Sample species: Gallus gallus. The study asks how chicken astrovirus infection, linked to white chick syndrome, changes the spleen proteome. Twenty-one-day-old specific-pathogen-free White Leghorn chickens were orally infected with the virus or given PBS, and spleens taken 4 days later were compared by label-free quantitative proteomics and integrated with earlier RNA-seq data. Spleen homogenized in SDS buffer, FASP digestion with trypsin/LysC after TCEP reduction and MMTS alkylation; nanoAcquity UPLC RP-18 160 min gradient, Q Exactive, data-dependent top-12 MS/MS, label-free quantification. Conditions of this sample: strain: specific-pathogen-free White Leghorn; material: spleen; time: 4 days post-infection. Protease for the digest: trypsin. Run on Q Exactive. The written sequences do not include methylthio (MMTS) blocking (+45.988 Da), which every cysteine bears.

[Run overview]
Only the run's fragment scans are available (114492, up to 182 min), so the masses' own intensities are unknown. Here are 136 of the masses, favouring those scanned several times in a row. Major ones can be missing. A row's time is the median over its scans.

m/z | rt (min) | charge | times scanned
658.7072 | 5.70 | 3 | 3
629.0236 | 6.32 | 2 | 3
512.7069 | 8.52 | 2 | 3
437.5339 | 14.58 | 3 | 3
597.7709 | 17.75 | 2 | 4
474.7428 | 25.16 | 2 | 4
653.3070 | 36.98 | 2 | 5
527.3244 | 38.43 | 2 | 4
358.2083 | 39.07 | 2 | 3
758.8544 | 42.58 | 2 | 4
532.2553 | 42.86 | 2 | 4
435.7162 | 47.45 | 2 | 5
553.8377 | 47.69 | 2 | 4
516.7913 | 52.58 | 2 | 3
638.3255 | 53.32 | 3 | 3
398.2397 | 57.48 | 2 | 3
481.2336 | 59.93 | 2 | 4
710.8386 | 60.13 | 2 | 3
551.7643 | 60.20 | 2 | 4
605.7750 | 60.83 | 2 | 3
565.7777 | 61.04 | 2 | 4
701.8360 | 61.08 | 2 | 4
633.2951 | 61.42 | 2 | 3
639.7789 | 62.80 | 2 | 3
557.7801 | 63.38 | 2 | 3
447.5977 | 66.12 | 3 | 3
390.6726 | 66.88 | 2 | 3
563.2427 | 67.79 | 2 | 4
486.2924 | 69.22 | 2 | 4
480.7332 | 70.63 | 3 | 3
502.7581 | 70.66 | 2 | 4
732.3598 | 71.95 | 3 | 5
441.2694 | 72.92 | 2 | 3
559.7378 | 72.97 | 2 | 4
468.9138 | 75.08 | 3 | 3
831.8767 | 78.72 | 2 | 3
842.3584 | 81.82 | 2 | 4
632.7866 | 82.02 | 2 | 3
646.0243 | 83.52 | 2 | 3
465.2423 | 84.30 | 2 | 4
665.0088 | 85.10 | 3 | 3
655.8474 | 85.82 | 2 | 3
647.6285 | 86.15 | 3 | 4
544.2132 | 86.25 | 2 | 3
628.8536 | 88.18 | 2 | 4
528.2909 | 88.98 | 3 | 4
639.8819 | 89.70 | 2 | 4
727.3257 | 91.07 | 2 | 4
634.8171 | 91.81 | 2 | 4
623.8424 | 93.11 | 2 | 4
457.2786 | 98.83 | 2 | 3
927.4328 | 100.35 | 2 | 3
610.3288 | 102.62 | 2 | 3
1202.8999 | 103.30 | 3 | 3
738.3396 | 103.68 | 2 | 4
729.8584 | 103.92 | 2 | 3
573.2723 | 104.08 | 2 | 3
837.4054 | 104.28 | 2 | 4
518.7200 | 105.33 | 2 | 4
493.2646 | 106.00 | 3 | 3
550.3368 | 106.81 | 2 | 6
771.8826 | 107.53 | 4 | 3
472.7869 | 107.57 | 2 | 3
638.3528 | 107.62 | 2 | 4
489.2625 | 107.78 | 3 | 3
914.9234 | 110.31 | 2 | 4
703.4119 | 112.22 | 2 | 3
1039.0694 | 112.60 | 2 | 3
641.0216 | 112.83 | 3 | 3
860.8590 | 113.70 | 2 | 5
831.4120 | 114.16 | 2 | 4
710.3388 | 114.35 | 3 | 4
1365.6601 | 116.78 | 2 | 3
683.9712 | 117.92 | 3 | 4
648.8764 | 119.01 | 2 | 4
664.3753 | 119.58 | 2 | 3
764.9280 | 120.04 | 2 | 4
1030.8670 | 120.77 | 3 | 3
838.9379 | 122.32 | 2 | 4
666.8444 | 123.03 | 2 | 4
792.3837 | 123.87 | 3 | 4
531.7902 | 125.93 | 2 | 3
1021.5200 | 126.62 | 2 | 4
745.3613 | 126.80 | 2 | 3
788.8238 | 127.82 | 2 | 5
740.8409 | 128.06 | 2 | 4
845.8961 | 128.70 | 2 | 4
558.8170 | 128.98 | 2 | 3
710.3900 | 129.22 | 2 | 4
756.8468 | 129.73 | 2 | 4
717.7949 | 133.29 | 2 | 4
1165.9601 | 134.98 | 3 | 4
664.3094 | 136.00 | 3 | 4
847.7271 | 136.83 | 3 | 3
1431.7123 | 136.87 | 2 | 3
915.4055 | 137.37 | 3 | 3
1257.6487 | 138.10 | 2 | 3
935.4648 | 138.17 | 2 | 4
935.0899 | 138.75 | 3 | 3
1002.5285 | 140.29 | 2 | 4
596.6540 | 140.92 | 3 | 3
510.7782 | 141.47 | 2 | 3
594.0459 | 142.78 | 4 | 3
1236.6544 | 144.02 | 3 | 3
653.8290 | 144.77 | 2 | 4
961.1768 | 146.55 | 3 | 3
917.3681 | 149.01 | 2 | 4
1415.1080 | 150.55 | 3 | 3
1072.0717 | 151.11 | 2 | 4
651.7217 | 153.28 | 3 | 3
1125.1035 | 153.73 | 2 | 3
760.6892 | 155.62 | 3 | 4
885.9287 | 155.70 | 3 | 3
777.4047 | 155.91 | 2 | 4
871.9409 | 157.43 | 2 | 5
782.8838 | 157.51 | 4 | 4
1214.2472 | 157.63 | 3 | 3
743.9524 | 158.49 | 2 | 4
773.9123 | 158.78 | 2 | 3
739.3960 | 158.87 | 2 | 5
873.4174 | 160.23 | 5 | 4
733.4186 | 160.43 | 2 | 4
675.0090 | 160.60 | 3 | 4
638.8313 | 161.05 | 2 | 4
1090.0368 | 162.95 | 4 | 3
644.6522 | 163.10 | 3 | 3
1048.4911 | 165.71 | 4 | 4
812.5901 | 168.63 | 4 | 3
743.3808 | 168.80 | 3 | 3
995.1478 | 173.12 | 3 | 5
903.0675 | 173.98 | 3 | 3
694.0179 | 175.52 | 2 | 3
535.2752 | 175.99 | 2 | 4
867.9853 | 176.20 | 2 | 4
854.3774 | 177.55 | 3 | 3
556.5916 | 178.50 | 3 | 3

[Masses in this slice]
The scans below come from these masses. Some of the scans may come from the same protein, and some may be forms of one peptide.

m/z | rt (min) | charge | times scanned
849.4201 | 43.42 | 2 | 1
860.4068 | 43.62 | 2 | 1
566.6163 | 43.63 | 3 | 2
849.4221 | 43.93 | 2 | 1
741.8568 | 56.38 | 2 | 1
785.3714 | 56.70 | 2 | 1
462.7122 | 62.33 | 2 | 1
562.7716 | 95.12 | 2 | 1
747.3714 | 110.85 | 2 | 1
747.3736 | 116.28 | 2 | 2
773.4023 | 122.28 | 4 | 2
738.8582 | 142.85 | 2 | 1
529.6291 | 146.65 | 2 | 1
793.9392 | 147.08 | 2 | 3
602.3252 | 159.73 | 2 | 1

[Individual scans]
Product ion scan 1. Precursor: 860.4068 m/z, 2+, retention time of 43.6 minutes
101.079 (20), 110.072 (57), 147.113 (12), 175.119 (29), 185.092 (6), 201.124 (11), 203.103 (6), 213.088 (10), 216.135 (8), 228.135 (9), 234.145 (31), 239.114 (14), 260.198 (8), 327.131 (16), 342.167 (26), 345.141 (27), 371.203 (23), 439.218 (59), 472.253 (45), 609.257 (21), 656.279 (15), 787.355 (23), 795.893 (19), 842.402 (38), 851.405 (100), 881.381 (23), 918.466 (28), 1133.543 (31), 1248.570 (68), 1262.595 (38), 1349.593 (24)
Ion assignments:
147.11 y1 +K
234.15 y2 +S
371.20 y3 +H
472.25 y4 +T
609.26 y5 +D(+21.98)
918.47 y8 +PIV
1133.54 y10 +SQ
1262.60 y11 +E
795.89 y14^2 +TNI
345.14 b3 +ETN
1248.57 b11
1349.59 b12 +T
787.36 b14^2 +HS
216.14 y2-18
213.09 b2-18
327.13 b3-18
656.28 b6-18
203.10 a2
851.41 parent-18^2
228.14 NI internal
239.11 TH internal
110.07 Imm-H
Match: ETNIESQPIVDTHSK with a sodium ion in place of a proton (+21.982 Da) (unlocalised)
Conf.: probable
Protein: Vimentin (VIM, P09654)

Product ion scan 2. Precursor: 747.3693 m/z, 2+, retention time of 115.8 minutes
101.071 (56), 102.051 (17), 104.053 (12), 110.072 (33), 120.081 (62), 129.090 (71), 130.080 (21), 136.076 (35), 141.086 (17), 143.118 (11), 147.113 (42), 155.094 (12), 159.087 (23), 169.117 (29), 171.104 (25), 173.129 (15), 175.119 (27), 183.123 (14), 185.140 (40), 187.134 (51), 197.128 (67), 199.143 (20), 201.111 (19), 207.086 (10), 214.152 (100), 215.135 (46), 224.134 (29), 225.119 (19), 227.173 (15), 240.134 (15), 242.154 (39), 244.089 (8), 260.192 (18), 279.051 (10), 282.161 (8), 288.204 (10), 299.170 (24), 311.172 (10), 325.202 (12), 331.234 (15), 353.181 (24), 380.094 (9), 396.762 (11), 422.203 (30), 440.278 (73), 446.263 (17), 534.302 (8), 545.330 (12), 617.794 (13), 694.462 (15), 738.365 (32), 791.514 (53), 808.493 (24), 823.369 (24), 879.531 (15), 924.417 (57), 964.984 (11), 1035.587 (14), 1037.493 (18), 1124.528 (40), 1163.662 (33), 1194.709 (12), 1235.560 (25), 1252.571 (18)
Ion assignments:
147.11 y1 +K
260.19 y2 +L
331.23 y3 +A
446.26 y4 +D
545.33 y5 +V
823.37 y7 +CE
924.42 y8 +T
1037.49 y9 +L
1124.53 y10 +S
1252.57 y11 +Q
242.15 b2 +QI
1235.56 y11-17
617.79 y11-18^2
225.12 b2-17
353.18 b3-17
101.07 a1
214.15 a2
738.37 parent-18^2
380.09 TCE internal
Match: QIQSLTCEVDALK
Conf.: secure
Protein: Vimentin (VIM, P09654)

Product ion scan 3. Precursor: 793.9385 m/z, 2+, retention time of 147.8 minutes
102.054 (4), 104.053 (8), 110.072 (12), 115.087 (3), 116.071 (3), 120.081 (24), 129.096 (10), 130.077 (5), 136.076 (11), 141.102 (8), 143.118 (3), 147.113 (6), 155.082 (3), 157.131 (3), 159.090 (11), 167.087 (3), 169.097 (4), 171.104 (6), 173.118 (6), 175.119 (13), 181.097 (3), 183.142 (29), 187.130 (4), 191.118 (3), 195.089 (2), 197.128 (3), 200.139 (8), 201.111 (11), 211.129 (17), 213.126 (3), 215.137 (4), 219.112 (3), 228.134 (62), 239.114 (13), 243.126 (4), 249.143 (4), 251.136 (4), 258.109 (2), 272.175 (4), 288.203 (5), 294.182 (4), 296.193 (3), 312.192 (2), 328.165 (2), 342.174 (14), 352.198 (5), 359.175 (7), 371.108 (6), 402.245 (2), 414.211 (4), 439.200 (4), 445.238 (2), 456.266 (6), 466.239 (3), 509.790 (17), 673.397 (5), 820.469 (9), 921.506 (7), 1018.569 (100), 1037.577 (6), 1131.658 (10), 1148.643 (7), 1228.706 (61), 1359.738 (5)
Ion assignments:
175.12 y1 +R
288.20 y2 +L
402.25 y3 +N
673.40 y6 +ASL
820.47 y7 +F
1018.57 y9 +PT
509.79 y9^2
1131.66 y10 +I
1228.71 y11 +P
1359.74 y12 +M
228.13 b2 +IN
359.18 b3 +M
439.20 b4-17
200.14 a2
191.12 FA-28 internal
219.11 FA internal
294.18 IPT-18 internal
312.19 IPT internal
104.05 Imm-M
120.08 Imm-F
Match: INMPIPTFASLNLR
Conf.: secure
Protein: Vimentin (VIM, P09654)

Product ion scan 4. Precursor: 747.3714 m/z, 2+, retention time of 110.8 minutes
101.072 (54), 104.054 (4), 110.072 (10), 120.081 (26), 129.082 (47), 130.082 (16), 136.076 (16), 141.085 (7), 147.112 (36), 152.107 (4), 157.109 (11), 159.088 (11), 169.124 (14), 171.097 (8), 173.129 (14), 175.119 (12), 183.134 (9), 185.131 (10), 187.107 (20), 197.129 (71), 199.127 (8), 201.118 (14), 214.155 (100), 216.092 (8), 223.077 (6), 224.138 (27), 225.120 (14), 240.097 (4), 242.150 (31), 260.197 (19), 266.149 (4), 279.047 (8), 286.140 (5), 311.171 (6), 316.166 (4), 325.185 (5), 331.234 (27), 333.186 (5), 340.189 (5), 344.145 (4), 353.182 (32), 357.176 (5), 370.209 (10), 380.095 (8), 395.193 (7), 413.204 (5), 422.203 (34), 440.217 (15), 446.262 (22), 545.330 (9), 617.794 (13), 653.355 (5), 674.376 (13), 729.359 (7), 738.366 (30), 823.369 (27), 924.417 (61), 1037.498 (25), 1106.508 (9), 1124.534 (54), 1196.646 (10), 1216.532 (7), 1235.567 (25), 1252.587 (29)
The same precursor as scan 2, but 5 min earlier. The peaks in common include that scan's y3, y4, y5, y7, y8, y9, y10 and y11.
Ion assignments:
147.11 y1 +K
260.20 y2 +L
331.23 y3 +A
446.26 y4 +D
545.33 y5 +V
674.38 y6 +E
823.37 y7 +C
924.42 y8 +T
1037.50 y9 +L
1124.53 y10 +S
1252.59 y11 +Q
242.15 b2 +QI
370.21 b3 +Q
1235.57 y11-17
617.79 y11-18^2
224.14 b2-18
353.18 b3-17
440.22 b4-17
653.36 b6-18
1216.53 b11-18
101.07 a1
214.16 a2
738.37 parent-18^2
279.05 CE internal
286.14 VDA internal
344.15 EVD internal
380.10 TCE internal
Match: QIQSLTCEVDALK
Conf.: secure
Protein: Vimentin (VIM, P09654)

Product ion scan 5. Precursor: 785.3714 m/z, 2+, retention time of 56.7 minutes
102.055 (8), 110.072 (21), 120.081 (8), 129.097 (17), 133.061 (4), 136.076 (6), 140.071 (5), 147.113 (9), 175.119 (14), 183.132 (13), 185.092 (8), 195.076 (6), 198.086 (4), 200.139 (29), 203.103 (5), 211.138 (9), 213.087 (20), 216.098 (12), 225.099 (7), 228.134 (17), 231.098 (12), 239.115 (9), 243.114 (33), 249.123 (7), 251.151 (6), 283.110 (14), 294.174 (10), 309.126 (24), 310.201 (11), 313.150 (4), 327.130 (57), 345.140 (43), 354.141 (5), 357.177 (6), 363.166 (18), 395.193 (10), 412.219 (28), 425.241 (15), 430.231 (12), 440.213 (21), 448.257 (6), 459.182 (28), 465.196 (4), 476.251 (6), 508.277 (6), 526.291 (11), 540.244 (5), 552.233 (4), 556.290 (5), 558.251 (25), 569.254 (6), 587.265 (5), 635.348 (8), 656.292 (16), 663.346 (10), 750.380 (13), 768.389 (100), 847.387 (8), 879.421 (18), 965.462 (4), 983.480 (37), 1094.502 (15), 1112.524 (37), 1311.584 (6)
Relative to scan 1, the neutral mass is about 150.07 Da lighter. Recurring here: that scan's b3. Shifted by that mass: scan 1's y5 to 459.18 (y4 here), y8 to 768.39 (y7 here), y10 to 983.48 (y9 here), y11 to 1112.52 (y10 here).
Ion assignments:
459.18 y4
558.25 y5 +V
768.39 y7 +PI
983.48 y9 +SQ
1112.52 y10 +E
231.10 b2 +ET
345.14 b3 +N
587.27 b5 +IE
225.10 y2-18
540.24 y5-18
750.38 y7-18
879.42 y8-17
965.46 y9-18
1094.50 y10-18
213.09 b2-18
327.13 b3-18
440.21 b4-18
569.25 b5-18
656.29 b6-18
102.06 a1
203.10 a2
198.09 TN-18 internal
200.14 NI-28 internal
216.10 TN internal
228.13 NI internal
239.12 TH internal
313.15 SQP internal
354.14 DTH internal
357.18 NIE internal
425.24 PIVD internal
526.29 PIVDT internal
663.35 PIVDTH internal
110.07 Imm-H
Match: ETNIESQPIVDTHS
Conf.: secure
Protein: Vimentin (VIM, P09654)

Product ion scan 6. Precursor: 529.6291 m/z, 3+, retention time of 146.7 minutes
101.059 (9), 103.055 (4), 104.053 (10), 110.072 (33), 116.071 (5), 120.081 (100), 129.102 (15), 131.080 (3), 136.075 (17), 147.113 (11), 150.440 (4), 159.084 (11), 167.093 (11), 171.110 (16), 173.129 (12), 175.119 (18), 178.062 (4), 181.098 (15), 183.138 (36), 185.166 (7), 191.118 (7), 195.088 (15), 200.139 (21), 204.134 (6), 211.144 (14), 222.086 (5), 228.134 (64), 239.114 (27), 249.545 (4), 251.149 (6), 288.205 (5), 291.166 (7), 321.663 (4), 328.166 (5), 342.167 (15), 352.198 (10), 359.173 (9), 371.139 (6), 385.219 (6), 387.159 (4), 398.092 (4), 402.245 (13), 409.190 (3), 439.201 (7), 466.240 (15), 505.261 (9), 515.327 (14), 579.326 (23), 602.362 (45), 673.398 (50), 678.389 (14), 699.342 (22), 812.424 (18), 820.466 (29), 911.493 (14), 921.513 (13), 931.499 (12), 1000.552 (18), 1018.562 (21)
Same neutral mass as scan 3, in a different charge state. Shared peaks include that scan's b2, b3, y1, y2, y3, y6, y7 and y9.
Ion assignments:
175.12 y1 +R
288.21 y2 +L
402.25 y3 +N
515.33 y4 +L
602.36 y5 +S
673.40 y6 +A
820.47 y7 +F
921.51 y8 +T
1018.56 y9 +P
228.13 b2 +IN
359.17 b3 +M
385.22 y3-17
1000.55 y9-18
439.20 b4-17
200.14 a2
211.14 PI internal
104.05 Imm-M
120.08 Imm-F
Match: INMPIPTFASLNLR
Conf.: secure
Protein: Vimentin (VIM, P09654)

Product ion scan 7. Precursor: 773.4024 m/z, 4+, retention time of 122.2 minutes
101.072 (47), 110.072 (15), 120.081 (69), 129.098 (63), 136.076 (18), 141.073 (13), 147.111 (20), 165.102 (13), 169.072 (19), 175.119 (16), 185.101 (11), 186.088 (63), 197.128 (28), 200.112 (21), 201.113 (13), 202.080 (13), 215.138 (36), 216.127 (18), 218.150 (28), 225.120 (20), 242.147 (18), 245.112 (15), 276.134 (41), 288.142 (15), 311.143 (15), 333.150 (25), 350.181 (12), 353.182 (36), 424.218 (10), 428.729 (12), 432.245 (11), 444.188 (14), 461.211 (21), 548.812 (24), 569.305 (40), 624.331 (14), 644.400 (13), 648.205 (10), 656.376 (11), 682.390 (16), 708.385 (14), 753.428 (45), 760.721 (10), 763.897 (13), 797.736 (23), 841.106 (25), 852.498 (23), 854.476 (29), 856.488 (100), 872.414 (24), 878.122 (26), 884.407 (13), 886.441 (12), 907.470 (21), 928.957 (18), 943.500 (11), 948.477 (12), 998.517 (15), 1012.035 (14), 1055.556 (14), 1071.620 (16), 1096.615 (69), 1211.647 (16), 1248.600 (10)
Ion assignments:
175.12 y1 +R
644.40 y6
856.49 y8 +PD
1071.62 y10 +SK
943.50 y17^2
1012.04 y18^2 +H
760.72 y20^3 +EQ
841.11 y22^3 +LQ
907.47 y24^3 +AQ
225.12 b2-18
353.18 b3-18
424.22 b4-18
215.14 a2
101.07 Imm-Q
110.07 Imm-H
Match: ELQAQLQEQHIQIDMDVSKPDLTAALR
Conf.: probable
Protein: Vimentin (VIM, P09654)
Further peaks fit a co-eluting peptide: ANFQISNSDEDPFVAIHVDAK (3+, m/z 773.04): y1 147.11, b2 186.09, y2 218.15, y4 432.25, b4 461.21, y5 569.31, y6 682.39, y7 753.43, y8 852.50, y10 1096.62, y11 1211.65

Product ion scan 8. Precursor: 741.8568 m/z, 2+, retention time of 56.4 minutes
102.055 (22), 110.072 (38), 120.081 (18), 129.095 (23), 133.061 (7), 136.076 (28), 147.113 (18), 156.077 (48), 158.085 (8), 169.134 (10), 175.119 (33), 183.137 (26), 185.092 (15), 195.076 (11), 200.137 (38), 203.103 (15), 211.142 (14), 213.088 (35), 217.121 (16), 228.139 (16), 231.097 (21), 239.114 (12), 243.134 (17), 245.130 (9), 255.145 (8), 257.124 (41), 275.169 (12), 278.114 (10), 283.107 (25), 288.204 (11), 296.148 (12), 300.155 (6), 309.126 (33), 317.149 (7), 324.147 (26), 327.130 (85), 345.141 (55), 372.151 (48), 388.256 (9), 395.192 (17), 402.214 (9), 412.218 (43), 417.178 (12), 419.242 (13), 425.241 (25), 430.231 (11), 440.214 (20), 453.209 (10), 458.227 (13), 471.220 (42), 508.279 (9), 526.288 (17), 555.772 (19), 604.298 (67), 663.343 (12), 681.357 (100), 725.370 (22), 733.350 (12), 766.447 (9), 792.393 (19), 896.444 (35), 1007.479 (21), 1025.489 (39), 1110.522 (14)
Compared with scan 5, this peptide measures about 87.03 Da lighter. Recurring here: scan 5's b2 and b3. Shifted by that mass: that scan's y4 to 372.15 (y3 here), y5 to 471.22 (y4 here), y7 to 681.36 (y6 here), y9 to 896.44 (y8 here), y10 to 1025.49 (y9 here).
Ion assignments:
156.08 y1 +H
257.12 y2 +T
372.15 y3 +D
471.22 y4 +V
681.36 y6 +PI
896.44 y8 +SQ
1025.49 y9 +E
231.10 b2 +ET
345.14 b3 +N
458.23 b4 +I
239.11 y2-18
453.21 y4-18
663.34 y6-18
792.39 y7-17
1007.48 y9-18
213.09 b2-18
327.13 b3-18
440.21 b4-18
102.06 a1
203.10 a2
317.15 a3
430.23 a4
733.35 parent-17^2
243.13 IE internal
425.24 PIVD internal
526.29 PIVDT internal
110.07 Imm-H
Match: ETNIESQPIVDTH
Conf.: secure
Protein: Vimentin (VIM, P09654)

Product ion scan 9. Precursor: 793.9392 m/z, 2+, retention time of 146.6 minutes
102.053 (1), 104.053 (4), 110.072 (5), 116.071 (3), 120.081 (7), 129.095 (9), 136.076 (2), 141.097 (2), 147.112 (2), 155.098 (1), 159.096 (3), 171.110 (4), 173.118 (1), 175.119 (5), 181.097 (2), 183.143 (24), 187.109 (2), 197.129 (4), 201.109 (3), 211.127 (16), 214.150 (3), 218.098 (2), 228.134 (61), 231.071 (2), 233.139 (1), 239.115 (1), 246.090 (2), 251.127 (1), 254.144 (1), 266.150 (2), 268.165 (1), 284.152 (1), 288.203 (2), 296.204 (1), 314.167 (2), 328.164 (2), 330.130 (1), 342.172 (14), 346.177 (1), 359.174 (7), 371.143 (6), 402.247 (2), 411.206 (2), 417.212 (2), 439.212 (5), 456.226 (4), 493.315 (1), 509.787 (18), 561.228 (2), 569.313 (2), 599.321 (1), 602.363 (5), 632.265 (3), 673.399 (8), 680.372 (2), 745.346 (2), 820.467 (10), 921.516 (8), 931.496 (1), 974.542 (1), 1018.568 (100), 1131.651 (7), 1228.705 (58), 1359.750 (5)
The same precursor as scan 3. The peaks in common include scan 3's y3, y6, y7, y9, y9^2, y10, y11 and y12.
Ion assignments:
175.12 y1 +R
288.20 y2 +L
402.25 y3 +N
602.36 y5 +SL
673.40 y6 +A
820.47 y7 +F
921.52 y8 +T
1018.57 y9 +P
509.79 y9^2
1131.65 y10 +I
1228.71 y11 +P
1359.75 y12 +M
680.37 y12^2
228.13 b2 +IN
359.17 b3 +M
456.23 b4 +P
569.31 b5 +I
246.09 NM internal
328.16 PTF-18 internal
346.18 PTF internal
417.21 PTFA internal
104.05 Imm-M
120.08 Imm-F
Match: INMPIPTFASLNLR
Conf.: secure
Protein: Vimentin (VIM, P09654)

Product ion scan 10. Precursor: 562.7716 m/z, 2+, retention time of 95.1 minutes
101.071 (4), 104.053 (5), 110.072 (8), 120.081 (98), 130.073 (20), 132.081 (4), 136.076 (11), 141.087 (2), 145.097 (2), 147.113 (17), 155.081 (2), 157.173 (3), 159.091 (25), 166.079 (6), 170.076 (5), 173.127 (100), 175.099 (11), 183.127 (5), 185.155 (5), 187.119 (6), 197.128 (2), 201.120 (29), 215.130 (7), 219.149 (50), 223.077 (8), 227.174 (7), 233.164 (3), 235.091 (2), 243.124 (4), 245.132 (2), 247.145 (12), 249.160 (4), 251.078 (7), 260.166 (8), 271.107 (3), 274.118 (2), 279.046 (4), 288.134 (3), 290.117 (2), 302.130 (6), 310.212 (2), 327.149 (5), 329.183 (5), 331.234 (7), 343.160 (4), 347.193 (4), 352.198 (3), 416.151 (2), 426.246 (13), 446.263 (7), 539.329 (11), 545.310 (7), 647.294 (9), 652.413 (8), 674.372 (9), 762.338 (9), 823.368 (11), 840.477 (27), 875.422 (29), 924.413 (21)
Compared with scan 2, the neutral mass is about 369.20 Da lighter. Shared peaks include scan 2's y1, y3, y4, y7 and y8.
Ion assignments:
147.11 y1 +K
331.23 y3 +AL
446.26 y4 +D
674.37 y6 +EV
823.37 y7 +C
924.41 y8 +T
201.12 b2 +SL
173.13 a2
Match: SLTCEVDALK
Conf.: secure
Protein: Vimentin (VIM, P09654)

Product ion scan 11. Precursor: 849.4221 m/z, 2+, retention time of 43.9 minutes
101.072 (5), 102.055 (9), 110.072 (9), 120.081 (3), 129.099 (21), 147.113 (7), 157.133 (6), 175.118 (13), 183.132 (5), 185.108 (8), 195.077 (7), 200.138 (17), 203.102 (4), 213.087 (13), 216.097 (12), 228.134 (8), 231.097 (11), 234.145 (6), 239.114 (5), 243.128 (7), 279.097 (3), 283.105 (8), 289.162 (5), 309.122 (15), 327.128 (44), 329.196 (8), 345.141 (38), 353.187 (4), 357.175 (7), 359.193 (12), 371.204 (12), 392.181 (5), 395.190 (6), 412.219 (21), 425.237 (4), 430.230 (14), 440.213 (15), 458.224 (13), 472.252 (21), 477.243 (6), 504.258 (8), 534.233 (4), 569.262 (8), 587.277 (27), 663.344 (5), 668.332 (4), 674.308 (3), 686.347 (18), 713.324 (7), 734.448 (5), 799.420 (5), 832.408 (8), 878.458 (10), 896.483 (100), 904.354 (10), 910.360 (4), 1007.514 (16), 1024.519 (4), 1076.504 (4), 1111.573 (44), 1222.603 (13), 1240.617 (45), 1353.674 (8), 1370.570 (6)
Compared with scan 1, the neutral mass is about 21.97 Da lighter. The peaks in common include scan 1's b3, y1, y2, y3 and y4. Shifted by that mass: that scan's y8 to 896.48, y11 to 1240.62.
Ion assignments:
147.11 y1 +K
234.15 y2 +S
371.20 y3 +H
472.25 y4 +T
686.35 y6 +VD
896.48 y8 +PI
1240.62 y11 +ESQ
231.10 b2 +ET
345.14 b3 +N
458.22 b4 +I
1111.57 b10
668.33 y6-18
1007.51 y9-17
504.26 y9-17^2
1222.60 y11-18
213.09 b2-18
327.13 b3-18
440.21 b4-18
569.26 b5-18
102.06 a1
203.10 a2
430.23 a4
200.14 NI-28 internal
216.10 TN internal
228.13 NI internal
239.11 TH internal
357.18 NIE internal
425.24 PIVD internal
663.34 PIVDTH internal
101.07 Imm-Q
110.07 Imm-H
Match: ETNIESQPIVDTHSK
Conf.: secure
Protein: Vimentin (VIM, P09654)

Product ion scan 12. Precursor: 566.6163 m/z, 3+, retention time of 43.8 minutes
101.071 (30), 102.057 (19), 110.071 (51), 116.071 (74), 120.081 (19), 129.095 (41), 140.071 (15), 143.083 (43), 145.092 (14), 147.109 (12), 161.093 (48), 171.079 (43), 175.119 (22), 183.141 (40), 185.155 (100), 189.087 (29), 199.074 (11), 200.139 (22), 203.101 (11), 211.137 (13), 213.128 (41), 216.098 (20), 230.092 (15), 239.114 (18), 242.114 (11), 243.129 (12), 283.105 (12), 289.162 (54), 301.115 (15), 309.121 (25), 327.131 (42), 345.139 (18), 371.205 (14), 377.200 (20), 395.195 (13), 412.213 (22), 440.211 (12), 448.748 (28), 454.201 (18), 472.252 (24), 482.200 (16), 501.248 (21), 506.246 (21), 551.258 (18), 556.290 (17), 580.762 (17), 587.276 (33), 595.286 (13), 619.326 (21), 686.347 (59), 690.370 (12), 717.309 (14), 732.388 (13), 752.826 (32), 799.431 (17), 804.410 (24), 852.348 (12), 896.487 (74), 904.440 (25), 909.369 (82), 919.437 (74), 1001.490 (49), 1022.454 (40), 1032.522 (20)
Same neutral mass as scan 11, in a different charge state and at about the same time. The peaks in common include scan 11's b3, y3, y4, y6 and y8.
Ion assignments:
371.21 y3 +HSK
472.25 y4 +T
686.35 y6 +VD
799.43 y7 +I
896.49 y8 +P
448.75 y8^2
556.29 y10^2 +SQ
345.14 b3 +ETN
327.13 b3-18
440.21 b4-18
203.10 a2
101.07 Imm-Q
110.07 Imm-H
Match: ETNIESQPIVDTHSK
Conf.: secure
Protein: Vimentin (VIM, P09654)

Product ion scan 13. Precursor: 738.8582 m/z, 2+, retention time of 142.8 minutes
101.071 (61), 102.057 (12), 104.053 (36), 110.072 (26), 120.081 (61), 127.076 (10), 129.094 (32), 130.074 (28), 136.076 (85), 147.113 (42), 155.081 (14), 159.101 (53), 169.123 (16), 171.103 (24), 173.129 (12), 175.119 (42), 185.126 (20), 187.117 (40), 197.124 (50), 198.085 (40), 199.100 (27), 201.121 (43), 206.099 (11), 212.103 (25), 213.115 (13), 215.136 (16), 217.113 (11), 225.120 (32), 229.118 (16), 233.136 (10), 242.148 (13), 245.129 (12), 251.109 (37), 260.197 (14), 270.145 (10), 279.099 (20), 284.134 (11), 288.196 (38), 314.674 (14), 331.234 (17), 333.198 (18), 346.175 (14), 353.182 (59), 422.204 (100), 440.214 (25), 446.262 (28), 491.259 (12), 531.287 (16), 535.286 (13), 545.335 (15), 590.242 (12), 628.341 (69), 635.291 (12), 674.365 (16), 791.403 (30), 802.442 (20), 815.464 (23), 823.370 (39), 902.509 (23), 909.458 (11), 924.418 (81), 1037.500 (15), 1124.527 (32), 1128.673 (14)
Compared with scan 2, this peptide measures about 17.02 Da lighter. Shared peaks include scan 2's y2, y3, y4, y5, y7, y8, y9 and y10.
Ion assignments:
147.11 y1 +K
260.20 y2 +L
331.23 y3 +A
446.26 y4 +D
545.34 y5 +V
823.37 y7 +CE
924.42 y8 +T
1037.50 y9 +L
1124.53 y10 +S
353.18 b3 +(-17.03)-QIQ
440.21 b4 +S
422.20 b4-18
535.29 b5-18
101.07 Imm-Q
Match: (-17.03)-QIQSLTCEVDALK
Conf.: secure
Protein: Vimentin (VIM, P09654)

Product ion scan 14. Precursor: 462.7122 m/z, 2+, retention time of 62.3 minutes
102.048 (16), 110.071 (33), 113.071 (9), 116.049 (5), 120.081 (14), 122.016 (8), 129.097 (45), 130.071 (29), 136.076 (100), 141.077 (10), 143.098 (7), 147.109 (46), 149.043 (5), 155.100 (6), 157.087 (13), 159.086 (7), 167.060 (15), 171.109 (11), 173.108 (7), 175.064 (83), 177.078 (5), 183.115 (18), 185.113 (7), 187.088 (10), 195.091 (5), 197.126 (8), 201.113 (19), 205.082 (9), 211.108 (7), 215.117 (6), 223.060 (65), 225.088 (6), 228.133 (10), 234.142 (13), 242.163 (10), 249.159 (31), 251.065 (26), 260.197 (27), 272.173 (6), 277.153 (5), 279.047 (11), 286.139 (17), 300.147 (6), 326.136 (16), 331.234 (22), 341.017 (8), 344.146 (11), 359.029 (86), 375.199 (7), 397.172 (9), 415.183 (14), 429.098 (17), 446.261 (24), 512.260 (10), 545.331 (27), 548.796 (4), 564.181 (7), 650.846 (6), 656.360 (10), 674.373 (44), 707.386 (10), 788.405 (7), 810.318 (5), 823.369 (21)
Against scan 10, the neutral mass is about 200.12 Da lighter. Recurring here: scan 10's y3, y4, y6 and y7.
Ion assignments:
260.20 y2 +LK
331.23 y3 +A
446.26 y4 +D
545.33 y5 +V
674.37 y6 +E
823.37 y7 +C
656.36 y6-18
286.14 VDA internal
326.14 EVD-18 internal
344.15 EVD internal
415.18 EVDA internal
Match: TCEVDALK
Conf.: secure
Protein: Vimentin (VIM, P09654)

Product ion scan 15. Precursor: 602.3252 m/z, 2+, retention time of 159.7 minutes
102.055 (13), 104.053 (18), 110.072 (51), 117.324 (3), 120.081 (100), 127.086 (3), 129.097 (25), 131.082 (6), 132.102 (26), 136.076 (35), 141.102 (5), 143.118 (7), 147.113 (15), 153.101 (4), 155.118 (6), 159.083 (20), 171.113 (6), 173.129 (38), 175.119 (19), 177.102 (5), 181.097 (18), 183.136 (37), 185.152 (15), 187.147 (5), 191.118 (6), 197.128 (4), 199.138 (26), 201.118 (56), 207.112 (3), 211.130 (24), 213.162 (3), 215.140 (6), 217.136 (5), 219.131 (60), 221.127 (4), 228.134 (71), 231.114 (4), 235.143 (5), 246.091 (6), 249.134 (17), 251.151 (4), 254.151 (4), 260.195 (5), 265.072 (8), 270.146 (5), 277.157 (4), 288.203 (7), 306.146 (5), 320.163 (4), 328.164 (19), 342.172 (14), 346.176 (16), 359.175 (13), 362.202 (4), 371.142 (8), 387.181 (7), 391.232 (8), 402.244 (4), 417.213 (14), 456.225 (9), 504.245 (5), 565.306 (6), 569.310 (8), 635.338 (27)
Relative to scan 3, this peptide measures about 383.23 Da lighter. The peaks in common include scan 3's b2 and b3. Shifted by that mass: scan 3's y9 to 635.34 (y6 here).
Ion assignments:
132.10 y1 +L
219.13 y2 +S
635.34 y6
228.13 b2 +IN
359.18 b3 +M
456.23 b4 +P
569.31 b5 +I
306.15 FAS internal
328.16 PTF-18 internal
346.18 PTF internal
417.21 PTFA internal
504.25 PTFAS internal
104.05 Imm-M
120.08 Imm-F
Match: INMPIPTFASL
Conf.: secure
Protein: Vimentin (VIM, P09654)

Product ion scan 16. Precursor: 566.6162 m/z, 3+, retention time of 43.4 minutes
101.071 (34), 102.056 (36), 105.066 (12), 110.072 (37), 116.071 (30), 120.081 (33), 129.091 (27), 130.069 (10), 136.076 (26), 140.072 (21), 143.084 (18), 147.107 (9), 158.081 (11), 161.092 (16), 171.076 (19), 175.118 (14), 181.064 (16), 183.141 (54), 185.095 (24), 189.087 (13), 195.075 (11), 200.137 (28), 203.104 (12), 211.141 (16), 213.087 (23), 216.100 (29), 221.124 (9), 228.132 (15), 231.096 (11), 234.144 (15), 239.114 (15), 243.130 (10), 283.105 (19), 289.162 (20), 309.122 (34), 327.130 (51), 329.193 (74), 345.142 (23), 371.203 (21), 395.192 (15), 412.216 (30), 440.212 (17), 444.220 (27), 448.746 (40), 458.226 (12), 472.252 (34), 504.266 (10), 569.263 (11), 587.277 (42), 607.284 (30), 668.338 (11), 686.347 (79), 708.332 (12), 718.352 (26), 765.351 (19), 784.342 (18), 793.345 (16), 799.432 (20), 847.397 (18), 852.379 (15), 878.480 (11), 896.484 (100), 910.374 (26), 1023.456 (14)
Same precursor as scan 12 and at about the same time. Recurring here: that scan's b3, y3, y4, y6, y7, y8 and y8^2.
Ion assignments:
234.14 y2 +SK
371.20 y3 +H
472.25 y4 +T
686.35 y6 +VD
799.43 y7 +I
896.48 y8 +P
448.75 y8^2
231.10 b2 +ET
345.14 b3 +N
458.23 b4 +I
668.34 y6-18
878.48 y8-18
504.27 y9-17^2
213.09 b2-18
327.13 b3-18
440.21 b4-18
569.26 b5-18
784.34 b7-18
102.06 a1
203.10 a2
216.10 TN internal
239.11 TH internal
101.07 Imm-Q
110.07 Imm-H
Match: ETNIESQPIVDTHSK
Conf.: secure
Protein: Vimentin (VIM, P09654)
Further peaks fit a co-eluting peptide: IFRDGEESGTYDGPR (3+, m/z 566.93): y1 175.12, y3 329.19, y4 444.22, y5 607.28, y6 708.33, b6 718.35, y7 765.35, b7 847.40, y8 852.38

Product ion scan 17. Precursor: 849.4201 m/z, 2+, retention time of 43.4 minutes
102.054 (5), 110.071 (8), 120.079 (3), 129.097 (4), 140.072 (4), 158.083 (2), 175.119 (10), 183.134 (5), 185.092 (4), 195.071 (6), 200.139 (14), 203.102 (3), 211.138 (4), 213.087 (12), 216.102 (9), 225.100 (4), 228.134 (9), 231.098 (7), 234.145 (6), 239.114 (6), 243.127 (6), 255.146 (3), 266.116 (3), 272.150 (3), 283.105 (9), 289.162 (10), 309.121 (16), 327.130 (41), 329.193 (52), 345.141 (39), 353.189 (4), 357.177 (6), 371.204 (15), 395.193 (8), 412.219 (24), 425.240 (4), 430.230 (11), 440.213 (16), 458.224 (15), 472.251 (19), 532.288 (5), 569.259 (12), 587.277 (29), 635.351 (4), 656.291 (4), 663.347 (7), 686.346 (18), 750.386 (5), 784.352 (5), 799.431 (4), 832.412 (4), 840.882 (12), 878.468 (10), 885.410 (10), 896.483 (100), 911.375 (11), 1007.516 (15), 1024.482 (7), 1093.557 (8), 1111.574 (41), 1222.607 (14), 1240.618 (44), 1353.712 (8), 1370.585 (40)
Same neutral mass as scan 16, in a different charge state and at about the same time. Shared peaks include scan 16's b3, b4, y2, y3, y4, y6, y7 and y8.
Ion assignments:
234.15 y2 +SK
371.20 y3 +H
472.25 y4 +T
686.35 y6 +VD
799.43 y7 +I
896.48 y8 +P
1240.62 y11 +ESQ
1353.71 y12 +I
231.10 b2 +ET
345.14 b3 +N
458.22 b4 +I
878.47 y8-18
1007.52 y9-17
1222.61 y11-18
213.09 b2-18
327.13 b3-18
440.21 b4-18
569.26 b5-18
656.29 b6-18
784.35 b7-18
1093.56 b10-18
102.05 a1
203.10 a2
430.23 a4
200.14 NI-28 internal
225.10 HS internal
228.13 NI internal
239.11 TH internal
357.18 NIE internal
425.24 PIVD internal
663.35 PIVDTH internal
110.07 Imm-H
Match: ETNIESQPIVDTHSK
Conf.: secure
Protein: Vimentin (VIM, P09654)

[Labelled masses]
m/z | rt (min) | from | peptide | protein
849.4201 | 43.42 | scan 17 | ETNIESQPIVDTHSK | VIM
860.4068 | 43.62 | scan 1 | ETNIESQPIVDTHSK plus a sodium ion in place of a proton (+21.982 Da), site not determined | VIM
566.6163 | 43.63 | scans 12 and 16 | ETNIESQPIVDTHSK | VIM
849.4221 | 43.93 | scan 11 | ETNIESQPIVDTHSK | VIM
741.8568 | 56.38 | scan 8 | ETNIESQPIVDTH | VIM
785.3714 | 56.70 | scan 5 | ETNIESQPIVDTHS | VIM
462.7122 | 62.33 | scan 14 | TCEVDALK | VIM
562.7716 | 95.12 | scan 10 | SLTCEVDALK | VIM
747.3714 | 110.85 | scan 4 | QIQSLTCEVDALK | VIM
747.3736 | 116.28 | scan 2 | QIQSLTCEVDALK | VIM
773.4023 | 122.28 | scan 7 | ELQAQLQEQHIQIDMDVSKPDLTAALR | VIM
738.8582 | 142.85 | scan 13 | (-17.03)-QIQSLTCEVDALK | VIM
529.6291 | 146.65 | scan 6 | INMPIPTFASLNLR | VIM
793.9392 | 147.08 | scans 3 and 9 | INMPIPTFASLNLR | VIM
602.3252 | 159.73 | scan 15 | INMPIPTFASL | VIM

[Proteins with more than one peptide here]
- Scans 1, 2, 3, 4, 5, 6, 7, 8, 9, 10, 11, 12, 13, 14, 15, 16 and 17: 9 peptides of Vimentin (VIM, P09654). These scans cover residues 238-264, 316-328 and 405-433 of its 460 residues.